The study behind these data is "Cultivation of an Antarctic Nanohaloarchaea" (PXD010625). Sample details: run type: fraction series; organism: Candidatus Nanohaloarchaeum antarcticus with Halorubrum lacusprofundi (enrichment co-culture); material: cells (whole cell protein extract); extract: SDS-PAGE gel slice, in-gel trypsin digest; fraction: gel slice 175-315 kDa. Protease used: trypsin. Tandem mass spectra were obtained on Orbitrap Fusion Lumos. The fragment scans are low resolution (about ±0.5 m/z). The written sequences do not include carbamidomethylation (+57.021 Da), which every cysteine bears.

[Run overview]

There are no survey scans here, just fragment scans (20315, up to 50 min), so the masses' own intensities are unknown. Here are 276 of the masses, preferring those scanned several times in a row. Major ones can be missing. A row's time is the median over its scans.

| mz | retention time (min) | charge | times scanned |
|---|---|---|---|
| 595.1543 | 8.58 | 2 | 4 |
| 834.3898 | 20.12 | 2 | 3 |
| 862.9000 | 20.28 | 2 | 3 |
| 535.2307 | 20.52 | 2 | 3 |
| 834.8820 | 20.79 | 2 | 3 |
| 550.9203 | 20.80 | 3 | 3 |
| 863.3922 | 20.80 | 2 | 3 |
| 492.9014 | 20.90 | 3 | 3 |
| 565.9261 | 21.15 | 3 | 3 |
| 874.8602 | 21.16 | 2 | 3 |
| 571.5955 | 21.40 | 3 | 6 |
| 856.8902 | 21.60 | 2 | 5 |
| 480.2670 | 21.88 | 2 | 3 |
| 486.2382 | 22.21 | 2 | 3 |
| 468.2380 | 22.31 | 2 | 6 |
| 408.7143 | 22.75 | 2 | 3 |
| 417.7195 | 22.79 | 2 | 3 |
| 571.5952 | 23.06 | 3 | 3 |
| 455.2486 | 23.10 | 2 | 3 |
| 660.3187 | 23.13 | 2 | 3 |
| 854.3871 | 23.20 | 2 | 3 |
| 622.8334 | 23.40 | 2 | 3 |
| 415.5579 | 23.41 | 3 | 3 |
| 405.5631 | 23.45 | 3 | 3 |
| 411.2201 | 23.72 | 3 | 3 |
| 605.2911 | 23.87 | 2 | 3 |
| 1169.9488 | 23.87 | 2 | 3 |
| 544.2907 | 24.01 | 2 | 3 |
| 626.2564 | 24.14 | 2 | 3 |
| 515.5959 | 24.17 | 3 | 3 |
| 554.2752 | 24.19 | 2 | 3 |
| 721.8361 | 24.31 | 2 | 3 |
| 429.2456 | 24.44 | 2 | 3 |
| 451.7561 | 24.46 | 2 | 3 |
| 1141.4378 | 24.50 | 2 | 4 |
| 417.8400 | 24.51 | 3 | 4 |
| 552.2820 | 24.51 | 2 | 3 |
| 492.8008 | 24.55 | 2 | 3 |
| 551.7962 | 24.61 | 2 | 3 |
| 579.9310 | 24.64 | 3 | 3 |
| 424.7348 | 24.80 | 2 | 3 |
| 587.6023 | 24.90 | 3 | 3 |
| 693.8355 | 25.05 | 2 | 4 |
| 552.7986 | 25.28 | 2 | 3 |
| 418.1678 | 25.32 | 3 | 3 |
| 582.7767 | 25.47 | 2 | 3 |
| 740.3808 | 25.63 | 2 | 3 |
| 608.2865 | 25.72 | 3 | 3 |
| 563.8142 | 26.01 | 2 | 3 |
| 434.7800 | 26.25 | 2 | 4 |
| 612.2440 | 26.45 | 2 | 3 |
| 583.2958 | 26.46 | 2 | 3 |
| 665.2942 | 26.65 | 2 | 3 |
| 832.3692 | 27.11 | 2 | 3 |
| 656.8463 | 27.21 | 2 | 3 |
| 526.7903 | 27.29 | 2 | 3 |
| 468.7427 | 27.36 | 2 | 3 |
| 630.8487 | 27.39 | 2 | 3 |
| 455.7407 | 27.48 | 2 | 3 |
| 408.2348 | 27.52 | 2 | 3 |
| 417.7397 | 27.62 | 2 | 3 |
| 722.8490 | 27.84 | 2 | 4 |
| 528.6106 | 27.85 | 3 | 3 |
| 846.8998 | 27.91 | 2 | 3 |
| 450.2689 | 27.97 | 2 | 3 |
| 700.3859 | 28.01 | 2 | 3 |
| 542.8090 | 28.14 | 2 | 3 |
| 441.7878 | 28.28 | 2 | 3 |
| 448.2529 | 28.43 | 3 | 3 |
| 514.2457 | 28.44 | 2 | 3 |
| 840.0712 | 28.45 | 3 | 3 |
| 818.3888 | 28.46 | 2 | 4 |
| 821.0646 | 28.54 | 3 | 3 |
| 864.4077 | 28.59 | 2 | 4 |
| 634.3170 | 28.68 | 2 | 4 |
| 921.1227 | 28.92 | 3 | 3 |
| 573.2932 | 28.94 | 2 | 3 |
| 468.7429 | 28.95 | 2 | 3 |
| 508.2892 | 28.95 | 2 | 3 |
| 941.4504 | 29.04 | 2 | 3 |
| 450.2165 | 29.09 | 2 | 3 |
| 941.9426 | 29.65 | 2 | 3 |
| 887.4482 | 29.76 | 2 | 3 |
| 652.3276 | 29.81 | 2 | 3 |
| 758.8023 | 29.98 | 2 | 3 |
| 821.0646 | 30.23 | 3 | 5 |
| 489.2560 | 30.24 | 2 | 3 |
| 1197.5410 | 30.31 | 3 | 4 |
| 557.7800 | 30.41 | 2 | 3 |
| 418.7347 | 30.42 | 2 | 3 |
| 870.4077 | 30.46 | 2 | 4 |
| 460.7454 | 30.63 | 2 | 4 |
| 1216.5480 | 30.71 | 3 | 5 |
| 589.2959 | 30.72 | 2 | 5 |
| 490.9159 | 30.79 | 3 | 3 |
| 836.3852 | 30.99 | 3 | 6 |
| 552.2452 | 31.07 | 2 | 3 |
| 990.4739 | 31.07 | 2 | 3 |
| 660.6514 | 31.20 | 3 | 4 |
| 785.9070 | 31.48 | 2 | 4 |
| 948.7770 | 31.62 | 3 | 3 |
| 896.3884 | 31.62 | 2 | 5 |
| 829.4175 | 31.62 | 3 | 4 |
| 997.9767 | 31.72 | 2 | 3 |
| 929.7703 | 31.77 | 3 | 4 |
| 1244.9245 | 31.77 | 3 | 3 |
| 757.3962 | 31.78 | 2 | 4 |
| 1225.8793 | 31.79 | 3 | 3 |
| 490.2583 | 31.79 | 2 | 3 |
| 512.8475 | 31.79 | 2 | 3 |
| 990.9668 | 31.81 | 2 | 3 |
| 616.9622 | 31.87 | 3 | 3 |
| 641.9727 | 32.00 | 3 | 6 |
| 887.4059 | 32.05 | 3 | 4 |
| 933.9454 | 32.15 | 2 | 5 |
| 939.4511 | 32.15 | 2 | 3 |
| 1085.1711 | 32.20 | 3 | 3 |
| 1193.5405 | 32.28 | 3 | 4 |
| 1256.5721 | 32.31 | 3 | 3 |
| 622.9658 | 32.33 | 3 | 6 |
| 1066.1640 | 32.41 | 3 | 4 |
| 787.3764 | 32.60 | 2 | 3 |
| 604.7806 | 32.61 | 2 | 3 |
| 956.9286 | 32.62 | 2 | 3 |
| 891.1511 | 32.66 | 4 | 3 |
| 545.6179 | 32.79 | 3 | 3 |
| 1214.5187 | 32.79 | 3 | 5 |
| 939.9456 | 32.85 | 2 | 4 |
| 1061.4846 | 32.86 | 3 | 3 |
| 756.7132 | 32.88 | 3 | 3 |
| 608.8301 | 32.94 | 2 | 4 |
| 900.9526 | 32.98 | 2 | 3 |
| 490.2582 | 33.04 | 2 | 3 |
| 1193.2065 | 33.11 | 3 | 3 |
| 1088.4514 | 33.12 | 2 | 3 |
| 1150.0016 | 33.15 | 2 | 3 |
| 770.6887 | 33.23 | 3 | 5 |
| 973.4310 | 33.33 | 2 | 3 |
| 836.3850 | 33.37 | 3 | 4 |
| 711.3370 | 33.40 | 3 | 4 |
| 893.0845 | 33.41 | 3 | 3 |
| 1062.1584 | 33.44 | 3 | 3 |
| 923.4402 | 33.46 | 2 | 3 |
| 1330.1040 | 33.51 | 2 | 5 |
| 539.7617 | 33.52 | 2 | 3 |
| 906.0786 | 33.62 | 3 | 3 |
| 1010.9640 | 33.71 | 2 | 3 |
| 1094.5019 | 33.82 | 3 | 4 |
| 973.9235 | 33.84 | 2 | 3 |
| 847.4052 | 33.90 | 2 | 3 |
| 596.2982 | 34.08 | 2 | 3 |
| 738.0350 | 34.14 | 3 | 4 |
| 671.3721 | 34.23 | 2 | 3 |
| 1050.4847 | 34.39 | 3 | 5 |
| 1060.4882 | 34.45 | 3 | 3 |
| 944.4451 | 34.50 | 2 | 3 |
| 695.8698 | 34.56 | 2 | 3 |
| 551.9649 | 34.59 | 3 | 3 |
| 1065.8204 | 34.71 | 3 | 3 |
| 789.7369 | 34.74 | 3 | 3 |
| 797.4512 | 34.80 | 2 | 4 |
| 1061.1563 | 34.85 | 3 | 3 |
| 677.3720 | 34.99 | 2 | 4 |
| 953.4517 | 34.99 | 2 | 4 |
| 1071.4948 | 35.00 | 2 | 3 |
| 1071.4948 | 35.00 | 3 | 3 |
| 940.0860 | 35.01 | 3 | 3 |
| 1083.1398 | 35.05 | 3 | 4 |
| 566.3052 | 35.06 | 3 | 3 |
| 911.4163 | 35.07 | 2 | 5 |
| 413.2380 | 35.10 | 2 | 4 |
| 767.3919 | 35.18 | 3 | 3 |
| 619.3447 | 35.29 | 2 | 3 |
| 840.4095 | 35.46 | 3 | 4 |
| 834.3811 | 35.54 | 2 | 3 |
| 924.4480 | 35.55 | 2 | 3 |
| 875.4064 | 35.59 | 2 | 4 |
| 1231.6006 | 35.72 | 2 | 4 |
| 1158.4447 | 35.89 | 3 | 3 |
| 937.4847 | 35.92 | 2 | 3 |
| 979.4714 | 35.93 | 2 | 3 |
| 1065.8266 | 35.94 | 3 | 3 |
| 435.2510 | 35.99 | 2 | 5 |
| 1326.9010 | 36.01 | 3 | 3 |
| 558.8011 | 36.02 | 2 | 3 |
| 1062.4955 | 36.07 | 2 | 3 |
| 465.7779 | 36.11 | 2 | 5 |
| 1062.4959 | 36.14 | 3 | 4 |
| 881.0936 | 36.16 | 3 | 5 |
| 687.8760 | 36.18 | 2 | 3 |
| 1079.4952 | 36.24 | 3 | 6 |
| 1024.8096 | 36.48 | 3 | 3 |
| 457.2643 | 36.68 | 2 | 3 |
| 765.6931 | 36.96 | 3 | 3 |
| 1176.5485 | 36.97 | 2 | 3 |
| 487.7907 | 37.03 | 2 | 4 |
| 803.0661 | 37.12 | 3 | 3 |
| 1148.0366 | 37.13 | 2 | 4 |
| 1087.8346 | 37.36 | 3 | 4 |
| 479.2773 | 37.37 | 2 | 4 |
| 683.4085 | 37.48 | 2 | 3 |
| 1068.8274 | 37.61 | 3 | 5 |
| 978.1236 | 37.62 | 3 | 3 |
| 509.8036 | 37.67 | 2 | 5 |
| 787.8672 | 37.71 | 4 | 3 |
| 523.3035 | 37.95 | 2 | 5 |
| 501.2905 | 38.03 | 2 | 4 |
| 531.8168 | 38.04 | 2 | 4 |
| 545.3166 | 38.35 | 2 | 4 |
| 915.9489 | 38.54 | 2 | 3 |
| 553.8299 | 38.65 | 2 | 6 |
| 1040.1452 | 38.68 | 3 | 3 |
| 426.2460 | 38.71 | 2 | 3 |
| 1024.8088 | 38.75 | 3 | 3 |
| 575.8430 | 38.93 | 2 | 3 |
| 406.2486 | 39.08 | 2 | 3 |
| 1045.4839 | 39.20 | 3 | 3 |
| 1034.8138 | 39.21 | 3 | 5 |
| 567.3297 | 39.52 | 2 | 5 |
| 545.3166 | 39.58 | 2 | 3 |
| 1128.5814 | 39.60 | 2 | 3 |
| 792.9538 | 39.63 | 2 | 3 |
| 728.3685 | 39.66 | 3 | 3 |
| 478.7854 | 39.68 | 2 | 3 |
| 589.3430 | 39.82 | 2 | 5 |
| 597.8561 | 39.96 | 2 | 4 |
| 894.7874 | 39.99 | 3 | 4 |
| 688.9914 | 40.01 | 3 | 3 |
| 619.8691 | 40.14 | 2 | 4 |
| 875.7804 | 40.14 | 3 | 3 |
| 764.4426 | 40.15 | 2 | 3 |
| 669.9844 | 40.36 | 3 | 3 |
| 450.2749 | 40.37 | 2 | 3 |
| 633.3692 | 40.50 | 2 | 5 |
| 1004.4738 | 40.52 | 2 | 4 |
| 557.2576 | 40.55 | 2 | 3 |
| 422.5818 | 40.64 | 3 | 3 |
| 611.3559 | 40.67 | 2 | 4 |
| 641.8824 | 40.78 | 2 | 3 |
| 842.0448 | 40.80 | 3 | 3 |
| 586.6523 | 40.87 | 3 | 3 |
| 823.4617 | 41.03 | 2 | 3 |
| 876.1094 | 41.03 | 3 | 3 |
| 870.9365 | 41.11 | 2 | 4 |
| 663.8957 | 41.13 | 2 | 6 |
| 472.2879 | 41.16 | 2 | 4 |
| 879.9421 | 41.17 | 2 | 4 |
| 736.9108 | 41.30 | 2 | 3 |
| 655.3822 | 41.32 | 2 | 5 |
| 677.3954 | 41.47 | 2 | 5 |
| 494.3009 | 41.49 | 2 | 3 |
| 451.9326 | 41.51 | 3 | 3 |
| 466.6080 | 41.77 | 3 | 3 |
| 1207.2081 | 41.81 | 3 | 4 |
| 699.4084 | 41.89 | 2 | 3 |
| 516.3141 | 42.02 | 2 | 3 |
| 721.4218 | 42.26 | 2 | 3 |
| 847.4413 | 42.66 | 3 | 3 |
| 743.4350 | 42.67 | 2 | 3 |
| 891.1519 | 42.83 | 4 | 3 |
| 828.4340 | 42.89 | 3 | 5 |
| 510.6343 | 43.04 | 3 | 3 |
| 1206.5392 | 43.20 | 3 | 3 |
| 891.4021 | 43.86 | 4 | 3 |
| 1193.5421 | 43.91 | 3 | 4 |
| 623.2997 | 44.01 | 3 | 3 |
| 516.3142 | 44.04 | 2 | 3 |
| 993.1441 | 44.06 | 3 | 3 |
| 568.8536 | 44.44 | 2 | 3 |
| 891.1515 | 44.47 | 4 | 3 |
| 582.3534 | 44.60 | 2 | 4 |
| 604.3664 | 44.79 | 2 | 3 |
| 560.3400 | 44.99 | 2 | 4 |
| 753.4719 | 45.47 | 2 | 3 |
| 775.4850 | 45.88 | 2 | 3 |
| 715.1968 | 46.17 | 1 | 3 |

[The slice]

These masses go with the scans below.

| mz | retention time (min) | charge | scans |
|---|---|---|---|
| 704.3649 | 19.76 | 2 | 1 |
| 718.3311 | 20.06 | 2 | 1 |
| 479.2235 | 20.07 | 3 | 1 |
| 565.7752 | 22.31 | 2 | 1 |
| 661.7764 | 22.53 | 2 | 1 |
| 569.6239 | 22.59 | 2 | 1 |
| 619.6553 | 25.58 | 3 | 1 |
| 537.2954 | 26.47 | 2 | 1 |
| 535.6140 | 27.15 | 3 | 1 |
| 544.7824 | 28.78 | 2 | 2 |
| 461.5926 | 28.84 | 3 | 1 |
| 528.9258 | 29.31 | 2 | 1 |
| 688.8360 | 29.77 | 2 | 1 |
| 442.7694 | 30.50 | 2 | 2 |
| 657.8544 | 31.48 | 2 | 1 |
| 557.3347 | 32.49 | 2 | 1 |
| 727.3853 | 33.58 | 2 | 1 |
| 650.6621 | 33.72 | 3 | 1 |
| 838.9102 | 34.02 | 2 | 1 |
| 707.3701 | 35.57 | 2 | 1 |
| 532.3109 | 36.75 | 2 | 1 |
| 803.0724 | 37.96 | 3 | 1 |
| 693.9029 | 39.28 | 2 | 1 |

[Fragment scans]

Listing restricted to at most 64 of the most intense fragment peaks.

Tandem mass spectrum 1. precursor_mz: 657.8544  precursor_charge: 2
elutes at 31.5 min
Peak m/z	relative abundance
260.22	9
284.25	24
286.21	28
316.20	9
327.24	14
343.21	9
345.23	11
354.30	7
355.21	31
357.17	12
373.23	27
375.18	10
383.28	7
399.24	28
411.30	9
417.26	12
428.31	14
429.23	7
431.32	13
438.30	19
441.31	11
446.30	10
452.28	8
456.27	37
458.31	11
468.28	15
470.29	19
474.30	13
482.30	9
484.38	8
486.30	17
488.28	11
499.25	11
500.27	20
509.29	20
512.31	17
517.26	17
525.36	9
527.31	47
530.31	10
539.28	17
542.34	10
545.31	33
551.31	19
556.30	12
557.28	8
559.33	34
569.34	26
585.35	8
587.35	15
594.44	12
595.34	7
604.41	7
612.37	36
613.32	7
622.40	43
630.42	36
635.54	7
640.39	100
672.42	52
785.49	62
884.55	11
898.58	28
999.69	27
Possible peptides:
* DAETLLLQQQR: 99%
Fragment ions: y3 +QQR (431.32) | y4 +Q (559.33) | y5 +L (672.42) | y6 +L (785.49) | y7 +L (898.58) | y8 +T (999.69) | b3 +DAE (316.20) | b4 +T (417.26) | b5 +L (530.31) | b8 +LLQ (884.55) | y2-NH3 (286.21) | y4-NH3 (542.34) | b4-H2O (399.24) | b5-H2O (512.31)

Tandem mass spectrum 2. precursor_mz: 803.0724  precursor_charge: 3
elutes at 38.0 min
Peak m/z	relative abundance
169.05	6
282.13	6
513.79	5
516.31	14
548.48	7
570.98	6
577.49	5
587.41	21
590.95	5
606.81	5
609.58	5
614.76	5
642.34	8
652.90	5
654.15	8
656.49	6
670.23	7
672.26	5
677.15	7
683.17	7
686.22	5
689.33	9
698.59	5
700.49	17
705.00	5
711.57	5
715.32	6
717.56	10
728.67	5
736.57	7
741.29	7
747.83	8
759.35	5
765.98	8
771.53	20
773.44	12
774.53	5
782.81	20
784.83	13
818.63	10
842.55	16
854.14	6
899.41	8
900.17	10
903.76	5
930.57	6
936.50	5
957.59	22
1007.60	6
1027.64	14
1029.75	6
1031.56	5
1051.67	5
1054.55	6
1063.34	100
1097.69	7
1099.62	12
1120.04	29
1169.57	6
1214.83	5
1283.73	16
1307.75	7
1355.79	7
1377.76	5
Possible peptides: no peptide assigned

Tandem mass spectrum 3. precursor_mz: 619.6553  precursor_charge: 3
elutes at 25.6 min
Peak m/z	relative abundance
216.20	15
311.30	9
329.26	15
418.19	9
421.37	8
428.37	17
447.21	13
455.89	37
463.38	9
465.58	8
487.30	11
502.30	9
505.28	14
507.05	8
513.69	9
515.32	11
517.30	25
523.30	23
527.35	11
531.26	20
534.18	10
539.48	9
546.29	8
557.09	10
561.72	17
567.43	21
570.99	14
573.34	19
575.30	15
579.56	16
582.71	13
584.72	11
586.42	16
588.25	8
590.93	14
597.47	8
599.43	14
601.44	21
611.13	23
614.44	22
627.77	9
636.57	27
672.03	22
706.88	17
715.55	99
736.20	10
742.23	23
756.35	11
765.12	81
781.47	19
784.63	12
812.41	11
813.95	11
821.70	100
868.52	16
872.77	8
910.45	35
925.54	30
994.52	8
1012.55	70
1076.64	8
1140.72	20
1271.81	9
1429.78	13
Possible peptides:
* SKLVSAMQSGSYTVKDR: 99%
Fragment ions: y3 +KDR (418.19) | y4 +V (517.30) | y6 +YT (781.47) | y7 +S (868.52) | y8 +G (925.54) | y8++ (463.38) | y9 +S (1012.55) | y9++ (507.05) | y10 +Q (1140.72) | y10++ (570.99) | y11++ +M (636.57) | y12++ +A (672.03) | y13 +S (1429.78) | y13++ (715.55) | y14++ +V (765.12) | y15++ +L (821.70) | y16+++ +K (590.93) | b2 +SK (216.20) | b3 +L (329.26) | b4 +V (428.37) | b5 +S (515.32) | b6 +A (586.42) | b11 (1076.64) | b15++ (784.63) | y9-H2O (994.52) | b3-H2O (311.30)

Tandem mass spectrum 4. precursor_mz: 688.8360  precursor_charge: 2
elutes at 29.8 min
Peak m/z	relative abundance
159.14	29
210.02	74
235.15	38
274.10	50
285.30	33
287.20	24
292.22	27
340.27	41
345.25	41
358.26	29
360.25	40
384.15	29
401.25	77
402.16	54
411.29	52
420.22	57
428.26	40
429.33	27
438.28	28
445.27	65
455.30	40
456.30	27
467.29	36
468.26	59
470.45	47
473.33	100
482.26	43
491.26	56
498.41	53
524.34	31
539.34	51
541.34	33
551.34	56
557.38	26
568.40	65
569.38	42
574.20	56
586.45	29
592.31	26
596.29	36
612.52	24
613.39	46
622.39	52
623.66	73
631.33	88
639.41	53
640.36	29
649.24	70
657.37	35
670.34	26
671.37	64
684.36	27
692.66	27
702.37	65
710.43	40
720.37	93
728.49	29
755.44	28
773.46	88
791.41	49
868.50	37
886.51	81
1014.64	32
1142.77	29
Possible peptides:
* TSNGLLAAGTAGAGTD: 99%
Fragment ions: y2 +TD (235.15) | y3 +G (292.22) | y5 +GA (420.22) | y6 +A (491.26) | y7 +T (592.31) | y8 +G (649.24) | y9 +A (720.37) | y10 +A (791.41) | b4 (360.25) | b5 +L (473.33) | b6 +L (586.45) | b7 +A (657.37) | b8 +A (728.49) | b10 +GT (886.51) | b12 +AG (1014.64) | b14 +AG (1142.77) | b5-H2O (455.30) | b6-H2O (568.40) | b7-H2O (639.41) | b8-H2O (710.43) | b10-H2O (868.50)

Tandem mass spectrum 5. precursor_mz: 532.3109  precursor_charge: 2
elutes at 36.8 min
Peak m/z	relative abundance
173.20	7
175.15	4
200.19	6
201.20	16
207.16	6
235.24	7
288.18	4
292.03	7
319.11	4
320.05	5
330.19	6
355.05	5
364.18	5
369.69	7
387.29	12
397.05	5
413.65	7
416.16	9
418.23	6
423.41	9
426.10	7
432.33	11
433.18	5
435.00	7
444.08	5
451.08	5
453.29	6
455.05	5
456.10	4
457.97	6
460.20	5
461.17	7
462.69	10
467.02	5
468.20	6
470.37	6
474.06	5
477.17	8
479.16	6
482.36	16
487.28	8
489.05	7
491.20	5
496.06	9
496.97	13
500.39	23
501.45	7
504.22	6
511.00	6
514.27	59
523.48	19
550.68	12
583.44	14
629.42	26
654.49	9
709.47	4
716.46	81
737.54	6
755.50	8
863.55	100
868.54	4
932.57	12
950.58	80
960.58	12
Possible peptides:
* LSFSEIVLR: 99%
Fragment ions: y1 +R (175.15) | y2 +L (288.18) | y3 +V (387.29) | y4 +I (500.39) | y5 +E (629.42) | y6 +S (716.46) | y7 +F (863.55) | y7++ (432.33) | y8 +S (950.58) | b2 +LS (201.20) | y4-H2O (482.36) | y7-H2O++ (423.41) | y8-H2O (932.57) | b3-H2O (330.19) | a2 (173.20) | precursor-H2O++ (523.48) | y4 isotope (501.45)

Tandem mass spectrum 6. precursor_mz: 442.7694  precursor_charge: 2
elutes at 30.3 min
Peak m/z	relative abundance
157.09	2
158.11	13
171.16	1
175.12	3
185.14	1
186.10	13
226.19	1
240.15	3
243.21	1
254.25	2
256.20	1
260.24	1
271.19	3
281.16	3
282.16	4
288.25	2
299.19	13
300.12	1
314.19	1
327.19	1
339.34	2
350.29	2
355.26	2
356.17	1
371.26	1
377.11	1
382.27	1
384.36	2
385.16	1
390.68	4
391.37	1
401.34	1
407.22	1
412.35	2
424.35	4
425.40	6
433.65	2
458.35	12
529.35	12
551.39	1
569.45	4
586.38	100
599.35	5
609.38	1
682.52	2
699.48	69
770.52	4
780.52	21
Possible peptides:
* NALGAGILR: 99%
Fragment ions: y1 +R (175.12) | y2 +L (288.25) | y4 +GI (458.35) | y5 +A (529.35) | y6 +G (586.38) | y7 +L (699.48) | y8 +A (770.52) | b2 +NA (186.10) | b3 +L (299.19) | b3-H2O (281.16) | b3-NH3 (282.16) | a2 or y1-NH3 (158.11)

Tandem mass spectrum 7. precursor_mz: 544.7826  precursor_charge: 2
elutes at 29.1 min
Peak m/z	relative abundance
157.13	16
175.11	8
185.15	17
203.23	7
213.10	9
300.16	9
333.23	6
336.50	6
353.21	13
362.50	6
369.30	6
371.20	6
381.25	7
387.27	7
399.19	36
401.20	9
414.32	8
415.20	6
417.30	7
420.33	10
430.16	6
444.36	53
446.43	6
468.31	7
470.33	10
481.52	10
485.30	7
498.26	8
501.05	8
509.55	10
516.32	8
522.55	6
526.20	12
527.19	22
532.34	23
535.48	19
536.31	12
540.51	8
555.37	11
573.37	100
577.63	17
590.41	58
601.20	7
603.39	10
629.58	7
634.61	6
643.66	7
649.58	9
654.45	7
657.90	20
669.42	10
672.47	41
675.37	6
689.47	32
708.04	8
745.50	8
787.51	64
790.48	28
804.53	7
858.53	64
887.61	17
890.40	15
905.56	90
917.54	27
Possible peptides:
* ETADVEGLVR: 99%
Fragment ions: y1 +R (175.11) | y3 +LV (387.27) | y4 +G (444.36) | y5 +E (573.37) | y6 +V (672.47) | y7 +D (787.51) | y8 +A (858.53) | b4 (417.30) | b5 +V (516.32) | y1-H2O (157.13) | y3-H2O (369.30) | y5-H2O (555.37) | y6-H2O (654.45) | b2-H2O (213.10) | b4-H2O (399.19) | b5-H2O (498.26) | a2 (203.23)

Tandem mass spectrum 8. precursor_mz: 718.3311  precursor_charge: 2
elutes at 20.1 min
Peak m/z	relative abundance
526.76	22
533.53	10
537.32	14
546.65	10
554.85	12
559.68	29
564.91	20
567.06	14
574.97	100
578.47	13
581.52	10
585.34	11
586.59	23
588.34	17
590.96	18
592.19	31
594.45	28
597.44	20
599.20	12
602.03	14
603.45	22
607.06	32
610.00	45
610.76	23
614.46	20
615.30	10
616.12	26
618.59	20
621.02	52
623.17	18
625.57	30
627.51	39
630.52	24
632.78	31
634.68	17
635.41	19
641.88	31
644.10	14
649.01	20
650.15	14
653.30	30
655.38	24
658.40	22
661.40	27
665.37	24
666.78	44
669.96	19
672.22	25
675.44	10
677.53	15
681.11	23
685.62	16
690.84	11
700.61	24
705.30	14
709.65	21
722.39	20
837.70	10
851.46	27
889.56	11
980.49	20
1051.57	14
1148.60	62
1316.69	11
Possible peptides:
* DTAPAEEQGPAGHR: 99%
Fragment ions: y5 (537.32) | y6 +G (594.45) | y7 +Q (722.39) | y8 +E (851.46) | y9 +E (980.49) | y10 +A (1051.57) | y11 +P (1148.60) | y11++ (574.97) | b6 (585.34) | precursor-H2O++ (709.65)

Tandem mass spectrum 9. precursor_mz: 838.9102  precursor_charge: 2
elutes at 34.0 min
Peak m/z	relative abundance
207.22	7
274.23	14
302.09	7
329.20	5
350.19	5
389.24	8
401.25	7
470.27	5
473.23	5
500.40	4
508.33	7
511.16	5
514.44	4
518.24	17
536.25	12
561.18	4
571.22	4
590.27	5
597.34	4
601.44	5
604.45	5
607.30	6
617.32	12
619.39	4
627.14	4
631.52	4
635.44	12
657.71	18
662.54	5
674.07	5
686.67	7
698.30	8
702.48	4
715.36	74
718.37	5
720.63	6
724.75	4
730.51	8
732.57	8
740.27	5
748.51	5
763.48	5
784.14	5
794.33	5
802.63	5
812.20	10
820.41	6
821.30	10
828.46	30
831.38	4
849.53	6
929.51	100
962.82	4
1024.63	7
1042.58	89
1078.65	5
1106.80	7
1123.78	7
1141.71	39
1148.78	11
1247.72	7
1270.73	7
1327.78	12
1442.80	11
Possible peptides:
* SFDGEVITLPNDDVR: 99%
Fragment ions: y2 +VR (274.23) | y6 (715.36) | y7 +L (828.46) | y8 +T (929.51) | y9 +I (1042.58) | y10 +V (1141.71) | y12 +GE (1327.78) | y13 +D (1442.80) | b3 +SFD (350.19) | b5 +GE (536.25) | b6 +V (635.44) | b7 +I (748.51) | b8 +T (849.53) | y6-NH3 (698.30) | y9-H2O (1024.63) | y10-H2O (1123.78) | b5-H2O (518.24) | b6-H2O (617.32) | b7-H2O (730.51) | b8-H2O (831.38) | a2 (207.22) | a5 (508.33) | a6 (607.30) | y3 or b4-H2O (389.24)

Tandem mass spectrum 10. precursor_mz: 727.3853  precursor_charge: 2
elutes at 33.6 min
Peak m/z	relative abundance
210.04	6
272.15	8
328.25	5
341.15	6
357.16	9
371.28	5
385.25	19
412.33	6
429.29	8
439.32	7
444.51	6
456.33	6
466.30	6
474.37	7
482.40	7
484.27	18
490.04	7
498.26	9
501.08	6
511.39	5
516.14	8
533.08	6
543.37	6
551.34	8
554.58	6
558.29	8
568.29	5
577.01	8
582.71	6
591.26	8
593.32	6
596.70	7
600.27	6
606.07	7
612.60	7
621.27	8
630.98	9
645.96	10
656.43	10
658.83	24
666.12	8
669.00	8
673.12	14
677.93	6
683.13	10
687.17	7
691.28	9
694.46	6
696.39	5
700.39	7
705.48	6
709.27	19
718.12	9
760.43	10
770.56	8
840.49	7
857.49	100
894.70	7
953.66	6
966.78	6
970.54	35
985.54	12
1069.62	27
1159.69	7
Possible peptides:
* GVDIVIPGNDDAIR: 90%
Fragment ions: y4 (474.37) | y7 +GND (760.43) | y8 +P (857.49) | y8++ (429.29) | y9 +I (970.54) | y10 +V (1069.62) | b3 +GVD (272.15) | b4 +I (385.25) | b5 +V (484.27) | b7 +IP (694.46) | y8-NH3 (840.49) | b5-H2O (466.30) | a4 (357.16)

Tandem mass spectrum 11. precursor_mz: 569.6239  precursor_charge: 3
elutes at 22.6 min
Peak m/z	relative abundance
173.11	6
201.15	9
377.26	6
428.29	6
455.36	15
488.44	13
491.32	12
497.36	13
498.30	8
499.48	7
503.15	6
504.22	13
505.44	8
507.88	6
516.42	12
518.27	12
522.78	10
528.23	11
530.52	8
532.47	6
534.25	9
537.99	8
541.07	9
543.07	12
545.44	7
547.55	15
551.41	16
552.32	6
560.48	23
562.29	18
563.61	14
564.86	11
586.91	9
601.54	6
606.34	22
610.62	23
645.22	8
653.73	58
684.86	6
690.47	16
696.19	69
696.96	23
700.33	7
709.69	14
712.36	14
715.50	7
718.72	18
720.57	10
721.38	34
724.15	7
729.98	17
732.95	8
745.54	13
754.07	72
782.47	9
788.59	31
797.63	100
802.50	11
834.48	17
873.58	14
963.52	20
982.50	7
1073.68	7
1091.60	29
Possible peptides:
* LSAESKQELDTQTTR: 99%
Fragment ions: y3 +TTR (377.26) | y5 +TQ (606.34) | y6 +D (721.38) | y7 +L (834.48) | y8 +E (963.52) | y9 +Q (1091.60) | y10++ +K (610.62) | y11++ +S (653.73) | y12++ +E (718.72) | y13++ +A (754.07) | y13+++ (503.15) | y14++ +S (797.63) | b2 +LS (201.15) | b8 (873.58) | b10++ +LD (551.41) | y14-H2O++ (788.59) | b8-H2O++ (428.29) | a2 (173.11) | precursor-H2O+++ (563.61)

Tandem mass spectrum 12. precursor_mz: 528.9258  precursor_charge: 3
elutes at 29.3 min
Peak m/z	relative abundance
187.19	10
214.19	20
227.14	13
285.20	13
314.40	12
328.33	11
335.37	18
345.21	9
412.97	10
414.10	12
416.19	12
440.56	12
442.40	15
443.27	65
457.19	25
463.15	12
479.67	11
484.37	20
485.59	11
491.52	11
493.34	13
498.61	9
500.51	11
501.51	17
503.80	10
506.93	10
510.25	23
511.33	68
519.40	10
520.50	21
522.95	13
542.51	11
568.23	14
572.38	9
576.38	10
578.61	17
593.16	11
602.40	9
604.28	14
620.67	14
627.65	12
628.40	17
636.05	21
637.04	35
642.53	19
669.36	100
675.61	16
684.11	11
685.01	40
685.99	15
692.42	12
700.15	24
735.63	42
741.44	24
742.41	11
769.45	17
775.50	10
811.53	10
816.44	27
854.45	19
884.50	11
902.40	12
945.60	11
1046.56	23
Possible peptides:
* AAAVPETEFPEPGNR: 99%
Fragment ions: y4 (443.27) | y5 +E (572.38) | y6 +P (669.36) | y6++ (335.37) | y7 +F (816.44) | y9 +TE (1046.56) | y11++ +PE (637.04) | b3 +AAA (214.19) | b8 (769.45) | a4 (285.20) | a6 (511.33)

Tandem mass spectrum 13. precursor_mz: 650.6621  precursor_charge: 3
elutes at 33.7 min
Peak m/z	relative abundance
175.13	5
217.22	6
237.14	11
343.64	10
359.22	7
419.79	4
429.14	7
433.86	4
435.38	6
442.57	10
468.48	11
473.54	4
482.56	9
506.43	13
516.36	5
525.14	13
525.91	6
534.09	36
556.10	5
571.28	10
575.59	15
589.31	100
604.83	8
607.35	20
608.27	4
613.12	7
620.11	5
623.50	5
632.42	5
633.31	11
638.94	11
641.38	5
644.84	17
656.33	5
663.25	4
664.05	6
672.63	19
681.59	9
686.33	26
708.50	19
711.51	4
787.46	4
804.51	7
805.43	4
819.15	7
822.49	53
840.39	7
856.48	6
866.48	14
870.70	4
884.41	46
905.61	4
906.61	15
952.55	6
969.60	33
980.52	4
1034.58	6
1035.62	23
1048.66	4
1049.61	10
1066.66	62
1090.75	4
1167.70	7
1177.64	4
Possible peptides:
* TRTDDPPTPFNTTAFIR: 99%
Fragment ions: y1 +R (175.13) | y3 +FI (435.38) | y4 +A (506.43) | y5 +T (607.35) | y6 +T (708.50) | y7 +N (822.49) | y8 +F (969.60) | y9 +P (1066.66) | y9++ (534.09) | y10 +T (1167.70) | y11++ +P (633.31) | y12++ +P (681.59) | b3 +TRT (359.22) | b5 +DD (589.31) | b6 +P (686.33) | b6++ (343.64) | b8 +PT (884.41) | b8++ (442.57) | y7-H2O (804.51) | y8-NH3 (952.55) | y9-NH3 (1049.61) | y10-H2O++ (575.59) | y14-H2O++ (787.46) | b5-H2O (571.28) | b8-H2O (866.48) | b12++ or y12-H2O++ (672.63) | precursor-H2O+++ (644.84) | y5 isotope (608.27)

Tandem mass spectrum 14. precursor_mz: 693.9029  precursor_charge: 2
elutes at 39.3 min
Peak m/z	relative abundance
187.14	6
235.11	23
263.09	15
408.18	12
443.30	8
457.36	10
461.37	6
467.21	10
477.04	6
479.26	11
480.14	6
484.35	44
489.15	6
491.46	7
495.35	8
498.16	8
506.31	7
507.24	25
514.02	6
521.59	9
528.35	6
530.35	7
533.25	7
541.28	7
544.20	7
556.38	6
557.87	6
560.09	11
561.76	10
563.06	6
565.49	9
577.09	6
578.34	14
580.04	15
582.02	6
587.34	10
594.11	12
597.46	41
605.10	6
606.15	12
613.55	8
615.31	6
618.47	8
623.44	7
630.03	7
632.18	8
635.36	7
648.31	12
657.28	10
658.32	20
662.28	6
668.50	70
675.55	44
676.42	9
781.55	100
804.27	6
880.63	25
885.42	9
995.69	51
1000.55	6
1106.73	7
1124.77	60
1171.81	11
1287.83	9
Possible peptides:
* VYEDVLAIPVLR: 99%
Fragment ions: y4 (484.35) | y5 +I (597.46) | y6 +A (668.50) | y7 +L (781.55) | y8 +V (880.63) | y9 +D (995.69) | y10 +E (1124.77) | y10++ (563.06) | y11 +Y (1287.83) | b2 +VY (263.09) | b4 +ED (507.24) | b9 (1000.55) | y10-H2O (1106.73) | y11-H2O++ (635.36) | b4-H2O (489.15) | b8-H2O (885.42) | a2 (235.11) | a4 (479.26) | a5 (578.34)

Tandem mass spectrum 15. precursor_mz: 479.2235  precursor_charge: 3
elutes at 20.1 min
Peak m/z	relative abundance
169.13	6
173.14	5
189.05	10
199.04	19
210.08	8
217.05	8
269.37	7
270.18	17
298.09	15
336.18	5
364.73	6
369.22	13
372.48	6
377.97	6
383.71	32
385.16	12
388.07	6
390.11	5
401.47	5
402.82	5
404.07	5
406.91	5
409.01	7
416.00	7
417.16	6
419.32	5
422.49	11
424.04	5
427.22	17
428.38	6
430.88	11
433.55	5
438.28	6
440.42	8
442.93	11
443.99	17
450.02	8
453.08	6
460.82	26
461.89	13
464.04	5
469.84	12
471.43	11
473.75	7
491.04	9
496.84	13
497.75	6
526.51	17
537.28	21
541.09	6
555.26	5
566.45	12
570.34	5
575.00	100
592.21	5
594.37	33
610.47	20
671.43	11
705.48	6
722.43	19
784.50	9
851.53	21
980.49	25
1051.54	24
Same neutral mass as scan 8, in a different charge state and at about the same time. Recurring here: that scan's y5, y6, y7, y8, y9, y10 and y11++.
Possible peptides:
* DTAPAEEQGPAGHR: 99%
Fragment ions: y3 +GHR (369.22) | y4 +A (440.42) | y5 +P (537.28) | y5++ (269.37) | y6 +G (594.37) | y7 +Q (722.43) | y8 +E (851.53) | y9 +E (980.49) | y9++ (491.04) | y10 +A (1051.54) | y10++ (526.51) | y11++ +P (575.00) | y11+++ (383.71) | y12++ +A (610.47) | b2 +DT (217.05) | b4 +AP (385.16) | b2-H2O (199.04) | b3-H2O (270.18) | b5-H2O (438.28) | a2 (189.05)

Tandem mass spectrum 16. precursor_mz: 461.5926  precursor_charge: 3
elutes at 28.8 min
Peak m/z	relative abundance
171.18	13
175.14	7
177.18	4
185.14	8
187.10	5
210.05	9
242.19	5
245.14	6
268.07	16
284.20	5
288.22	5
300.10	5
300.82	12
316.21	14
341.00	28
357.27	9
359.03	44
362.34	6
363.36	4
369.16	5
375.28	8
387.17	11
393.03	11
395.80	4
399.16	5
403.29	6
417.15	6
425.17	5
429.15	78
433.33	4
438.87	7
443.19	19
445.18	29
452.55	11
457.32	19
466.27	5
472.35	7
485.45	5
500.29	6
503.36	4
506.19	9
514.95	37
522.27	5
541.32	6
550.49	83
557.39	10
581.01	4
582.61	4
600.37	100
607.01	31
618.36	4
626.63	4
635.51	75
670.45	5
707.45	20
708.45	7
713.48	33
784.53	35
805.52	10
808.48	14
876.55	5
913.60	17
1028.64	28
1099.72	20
Possible peptides:
* LGLADEALPKAER: 95%
Fragment ions: y1 +R (175.14) | y3 +AE (375.28) | y4 +K (503.36) | y5 +P (600.37) | y6 +L (713.48) | y7 +A (784.53) | y7++ (393.03) | y8 +E (913.60) | y8++ (457.32) | y9 +D (1028.64) | y9++ (514.95) | y10 +A (1099.72) | y10++ (550.49) | y11++ +L (607.01) | y12++ +G (635.51) | b2 +LG (171.18) | b3 +L (284.20) | b7 (670.45) | y10-H2O++ (541.32) | y6++ or y3-H2O (357.27)

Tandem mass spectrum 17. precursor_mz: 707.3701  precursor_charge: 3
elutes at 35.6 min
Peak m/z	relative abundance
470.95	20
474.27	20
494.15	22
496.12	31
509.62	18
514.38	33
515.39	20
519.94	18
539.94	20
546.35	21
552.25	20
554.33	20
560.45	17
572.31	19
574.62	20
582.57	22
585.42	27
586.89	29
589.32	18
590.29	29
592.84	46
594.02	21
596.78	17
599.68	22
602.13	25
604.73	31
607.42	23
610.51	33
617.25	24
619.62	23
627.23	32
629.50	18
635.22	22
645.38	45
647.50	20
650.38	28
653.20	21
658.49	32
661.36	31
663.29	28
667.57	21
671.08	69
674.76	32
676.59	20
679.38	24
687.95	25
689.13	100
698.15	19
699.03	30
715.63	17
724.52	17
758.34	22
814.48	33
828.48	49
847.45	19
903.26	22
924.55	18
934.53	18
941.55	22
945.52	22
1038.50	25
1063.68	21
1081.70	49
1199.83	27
Possible peptides:
* DLSPAVHTLFPINEAGGPQR with an M+1 precursor: 45%
Fragment ions: y5 (514.38) | y6 +A (585.42) | y8 +NE (828.48) | y9 +I (941.55) | y10++ +P (519.94) | b9 (934.53) | b10 +F (1081.70) | y9-NH3 (924.55) | b10-H2O (1063.68)

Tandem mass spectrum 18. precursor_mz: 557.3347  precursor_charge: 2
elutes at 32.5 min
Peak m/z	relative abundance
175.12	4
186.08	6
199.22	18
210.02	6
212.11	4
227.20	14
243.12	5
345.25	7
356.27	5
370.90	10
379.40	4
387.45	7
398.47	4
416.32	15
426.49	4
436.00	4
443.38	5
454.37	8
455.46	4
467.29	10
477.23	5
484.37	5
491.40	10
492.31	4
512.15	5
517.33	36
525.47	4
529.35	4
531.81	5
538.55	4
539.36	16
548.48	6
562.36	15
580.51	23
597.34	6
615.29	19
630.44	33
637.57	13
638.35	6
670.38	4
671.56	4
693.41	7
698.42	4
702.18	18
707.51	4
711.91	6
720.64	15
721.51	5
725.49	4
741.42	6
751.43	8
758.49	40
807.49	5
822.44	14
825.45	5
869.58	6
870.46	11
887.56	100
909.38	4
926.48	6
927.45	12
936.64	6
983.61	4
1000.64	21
Possible peptides:
* ILEQLTAAVR: 99%
Fragment ions: y1 +R (175.12) | y3 +AV (345.25) | y4 +A (416.32) | y5 +T (517.33) | y6 +L (630.44) | y7 +Q (758.49) | y8 +E (887.56) | y9 +L (1000.64) | b2 +IL (227.20) | b3 +E (356.27) | b4 +Q (484.37) | b5 +L (597.34) | b6 +T (698.42) | y7-H2O++ (370.90) | y8-H2O (869.58) | y8-NH3 (870.46) | y9-NH3 (983.61) | b4-NH3 (467.29) | b7-H2O (751.43) | b8-H2O (822.44) | a2 (199.22) | precursor-H2O++ (548.48)

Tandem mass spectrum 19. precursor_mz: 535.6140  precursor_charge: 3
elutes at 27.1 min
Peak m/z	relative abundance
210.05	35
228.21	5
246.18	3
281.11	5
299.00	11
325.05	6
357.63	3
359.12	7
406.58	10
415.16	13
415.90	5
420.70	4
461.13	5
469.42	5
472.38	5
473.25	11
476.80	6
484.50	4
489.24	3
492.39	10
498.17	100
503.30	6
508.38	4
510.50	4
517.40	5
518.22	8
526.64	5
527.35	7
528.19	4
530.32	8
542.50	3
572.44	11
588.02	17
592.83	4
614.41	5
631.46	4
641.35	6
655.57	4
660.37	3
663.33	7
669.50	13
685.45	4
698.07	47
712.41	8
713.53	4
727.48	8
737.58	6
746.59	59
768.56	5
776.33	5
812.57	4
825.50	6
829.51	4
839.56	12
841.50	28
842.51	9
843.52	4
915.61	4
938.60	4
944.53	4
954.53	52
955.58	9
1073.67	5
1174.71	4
Possible peptides:
* IPGYTEDEKVNIAR: 99%
Fragment ions: y2 +AR (246.18) | y3 +I (359.12) | y4 +N (473.25) | y5 +V (572.44) | y7 +EK (829.51) | y7++ (415.16) | y8 +D (944.53) | y9 +E (1073.67) | y10 +T (1174.71) | y10++ (588.02) | y11++ +Y (669.50) | y12++ +G (698.07) | y13++ +P (746.59) | y13+++ (498.17) | b7 (776.33) | b9++ +EK (517.40) | y7-H2O++ or y7-NH3++ (406.58)

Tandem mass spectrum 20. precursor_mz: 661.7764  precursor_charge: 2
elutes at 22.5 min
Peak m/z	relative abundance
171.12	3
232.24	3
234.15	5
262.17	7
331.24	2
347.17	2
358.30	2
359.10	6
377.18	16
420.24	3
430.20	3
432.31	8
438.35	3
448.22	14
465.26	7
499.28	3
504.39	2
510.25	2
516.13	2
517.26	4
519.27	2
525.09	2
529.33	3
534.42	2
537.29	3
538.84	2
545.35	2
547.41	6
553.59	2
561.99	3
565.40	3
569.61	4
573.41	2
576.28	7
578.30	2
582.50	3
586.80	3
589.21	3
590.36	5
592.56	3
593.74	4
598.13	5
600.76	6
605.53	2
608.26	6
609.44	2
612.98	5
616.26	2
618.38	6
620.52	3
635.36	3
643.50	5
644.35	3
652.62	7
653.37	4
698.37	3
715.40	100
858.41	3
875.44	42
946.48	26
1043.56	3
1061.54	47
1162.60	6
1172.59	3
Possible peptides:
* CTDACPADTVGR: 99%
Fragment ions: y2 +GR (232.24) | y3 +V (331.24) | y4 +T (432.31) | y5 +D (547.41) | y6 +A (618.38) | y7 +P (715.40) | y7++ (358.30) | y8 +C (875.44) | y8++ (438.35) | y9 +A (946.48) | y10 +D (1061.54) | y11 +T (1162.60) | b2 +CT (262.17) | b3 +D (377.18) | b4 +A (448.22) | b5 +C (608.26) | y5-H2O (529.33) | y7-NH3 (698.37) | y8-NH3 (858.41) | y10-H2O (1043.56) | b3-H2O (359.10) | b4-H2O (430.20) | b5-H2O (590.36) | a2 (234.15) | a4 (420.24) | b5 isotope (609.44)

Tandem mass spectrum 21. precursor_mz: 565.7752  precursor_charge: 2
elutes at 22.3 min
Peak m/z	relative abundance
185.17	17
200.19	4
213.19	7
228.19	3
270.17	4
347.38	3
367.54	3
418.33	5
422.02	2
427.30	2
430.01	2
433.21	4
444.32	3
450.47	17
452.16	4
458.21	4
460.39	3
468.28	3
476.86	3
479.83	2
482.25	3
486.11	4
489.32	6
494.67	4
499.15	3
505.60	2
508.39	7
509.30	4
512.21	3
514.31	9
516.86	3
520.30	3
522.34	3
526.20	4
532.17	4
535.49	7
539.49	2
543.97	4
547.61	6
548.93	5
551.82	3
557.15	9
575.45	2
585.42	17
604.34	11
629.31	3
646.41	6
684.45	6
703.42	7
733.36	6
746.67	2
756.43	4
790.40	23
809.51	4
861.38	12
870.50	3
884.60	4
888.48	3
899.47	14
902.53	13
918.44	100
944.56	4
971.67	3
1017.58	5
Possible peptides:
* LVGAGEDAAGDR: 99%
Fragment ions: y4 (418.33) | y5 +A (489.32) | y6 +D (604.34) | y7 +E (733.36) | y8 +G (790.40) | y9 +A (861.38) | y10 +G (918.44) | y11 +V (1017.58) | b2 +LV (213.19) | b3 +G (270.17) | a2 (185.17) | a9 (756.43) | precursor-H2O++ (557.15)

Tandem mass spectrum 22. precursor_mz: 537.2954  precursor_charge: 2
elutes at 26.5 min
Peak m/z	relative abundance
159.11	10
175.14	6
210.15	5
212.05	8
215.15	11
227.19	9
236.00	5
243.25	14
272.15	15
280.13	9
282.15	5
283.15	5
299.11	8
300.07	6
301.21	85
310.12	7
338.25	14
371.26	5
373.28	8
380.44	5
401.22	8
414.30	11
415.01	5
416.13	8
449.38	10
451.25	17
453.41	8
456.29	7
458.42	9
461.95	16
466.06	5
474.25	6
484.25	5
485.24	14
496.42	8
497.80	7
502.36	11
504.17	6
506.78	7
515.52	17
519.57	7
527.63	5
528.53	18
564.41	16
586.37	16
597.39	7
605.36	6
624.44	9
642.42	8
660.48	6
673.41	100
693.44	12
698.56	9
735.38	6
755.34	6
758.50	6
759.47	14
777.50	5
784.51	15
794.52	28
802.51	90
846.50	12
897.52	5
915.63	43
Possible peptides:
* SALESTALPGK: 99%
Fragment ions: y3 +PGK (301.21) | y4 +L (414.30) | y5 +A (485.24) | y5++ (243.25) | y6 +T (586.37) | y7 +S (673.41) | y8 +E (802.51) | y9 +L (915.63) | y9++ (458.42) | b2 +SA (159.11) | b3 +L (272.15) | b4 +E (401.22) | b7 +STA (660.48) | y3-H2O (283.15) | y9-H2O (897.52) | b7-H2O (642.42) | b8-H2O (755.34) | a4 (373.28) | precursor-H2O++ (528.53)

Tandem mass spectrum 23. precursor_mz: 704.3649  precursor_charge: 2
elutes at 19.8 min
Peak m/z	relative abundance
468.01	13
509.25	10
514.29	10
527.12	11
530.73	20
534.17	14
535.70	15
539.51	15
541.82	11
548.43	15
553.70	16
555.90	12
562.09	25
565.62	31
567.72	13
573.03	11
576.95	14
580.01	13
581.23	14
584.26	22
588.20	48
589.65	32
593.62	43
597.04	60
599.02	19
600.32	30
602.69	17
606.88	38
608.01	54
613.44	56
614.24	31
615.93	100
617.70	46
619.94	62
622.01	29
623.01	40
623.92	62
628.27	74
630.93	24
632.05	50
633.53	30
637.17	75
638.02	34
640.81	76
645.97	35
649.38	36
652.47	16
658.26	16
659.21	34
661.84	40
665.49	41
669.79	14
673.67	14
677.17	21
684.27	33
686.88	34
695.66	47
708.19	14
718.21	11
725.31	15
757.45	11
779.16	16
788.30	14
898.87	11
Possible peptides:
* ALRLVSCMSGWK: 35%
Fragment ions: precursor-H2O++ (695.66)

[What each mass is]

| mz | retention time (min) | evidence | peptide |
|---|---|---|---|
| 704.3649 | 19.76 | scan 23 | ALRLVSCMSGWK (only a guess) |
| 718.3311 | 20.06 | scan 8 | DTAPAEEQGPAGHR |
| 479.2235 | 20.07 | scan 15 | DTAPAEEQGPAGHR |
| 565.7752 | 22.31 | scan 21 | LVGAGEDAAGDR |
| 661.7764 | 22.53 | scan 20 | CTDACPADTVGR |
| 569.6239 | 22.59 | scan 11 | LSAESKQELDTQTTR |
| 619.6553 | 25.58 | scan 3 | SKLVSAMQSGSYTVKDR |
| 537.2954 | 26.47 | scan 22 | SALESTALPGK |
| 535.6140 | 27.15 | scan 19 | IPGYTEDEKVNIAR |
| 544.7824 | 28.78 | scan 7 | ETADVEGLVR |
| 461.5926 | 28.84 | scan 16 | LGLADEALPKAER |
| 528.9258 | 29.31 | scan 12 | AAAVPETEFPEPGNR |
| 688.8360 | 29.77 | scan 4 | TSNGLLAAGTAGAGTD |
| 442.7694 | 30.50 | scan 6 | NALGAGILR |
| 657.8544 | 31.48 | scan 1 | DAETLLLQQQR |
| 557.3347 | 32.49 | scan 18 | ILEQLTAAVR |
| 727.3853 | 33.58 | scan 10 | GVDIVIPGNDDAIR |
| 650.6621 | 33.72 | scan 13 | TRTDDPPTPFNTTAFIR |
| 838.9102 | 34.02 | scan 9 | SFDGEVITLPNDDVR |
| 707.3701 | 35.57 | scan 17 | DLSPAVHTLFPINEAGGPQR with an M+1 precursor (only a guess) |
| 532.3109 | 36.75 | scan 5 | LSFSEIVLR |
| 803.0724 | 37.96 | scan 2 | unknown |
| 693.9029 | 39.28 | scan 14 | VYEDVLAIPVLR |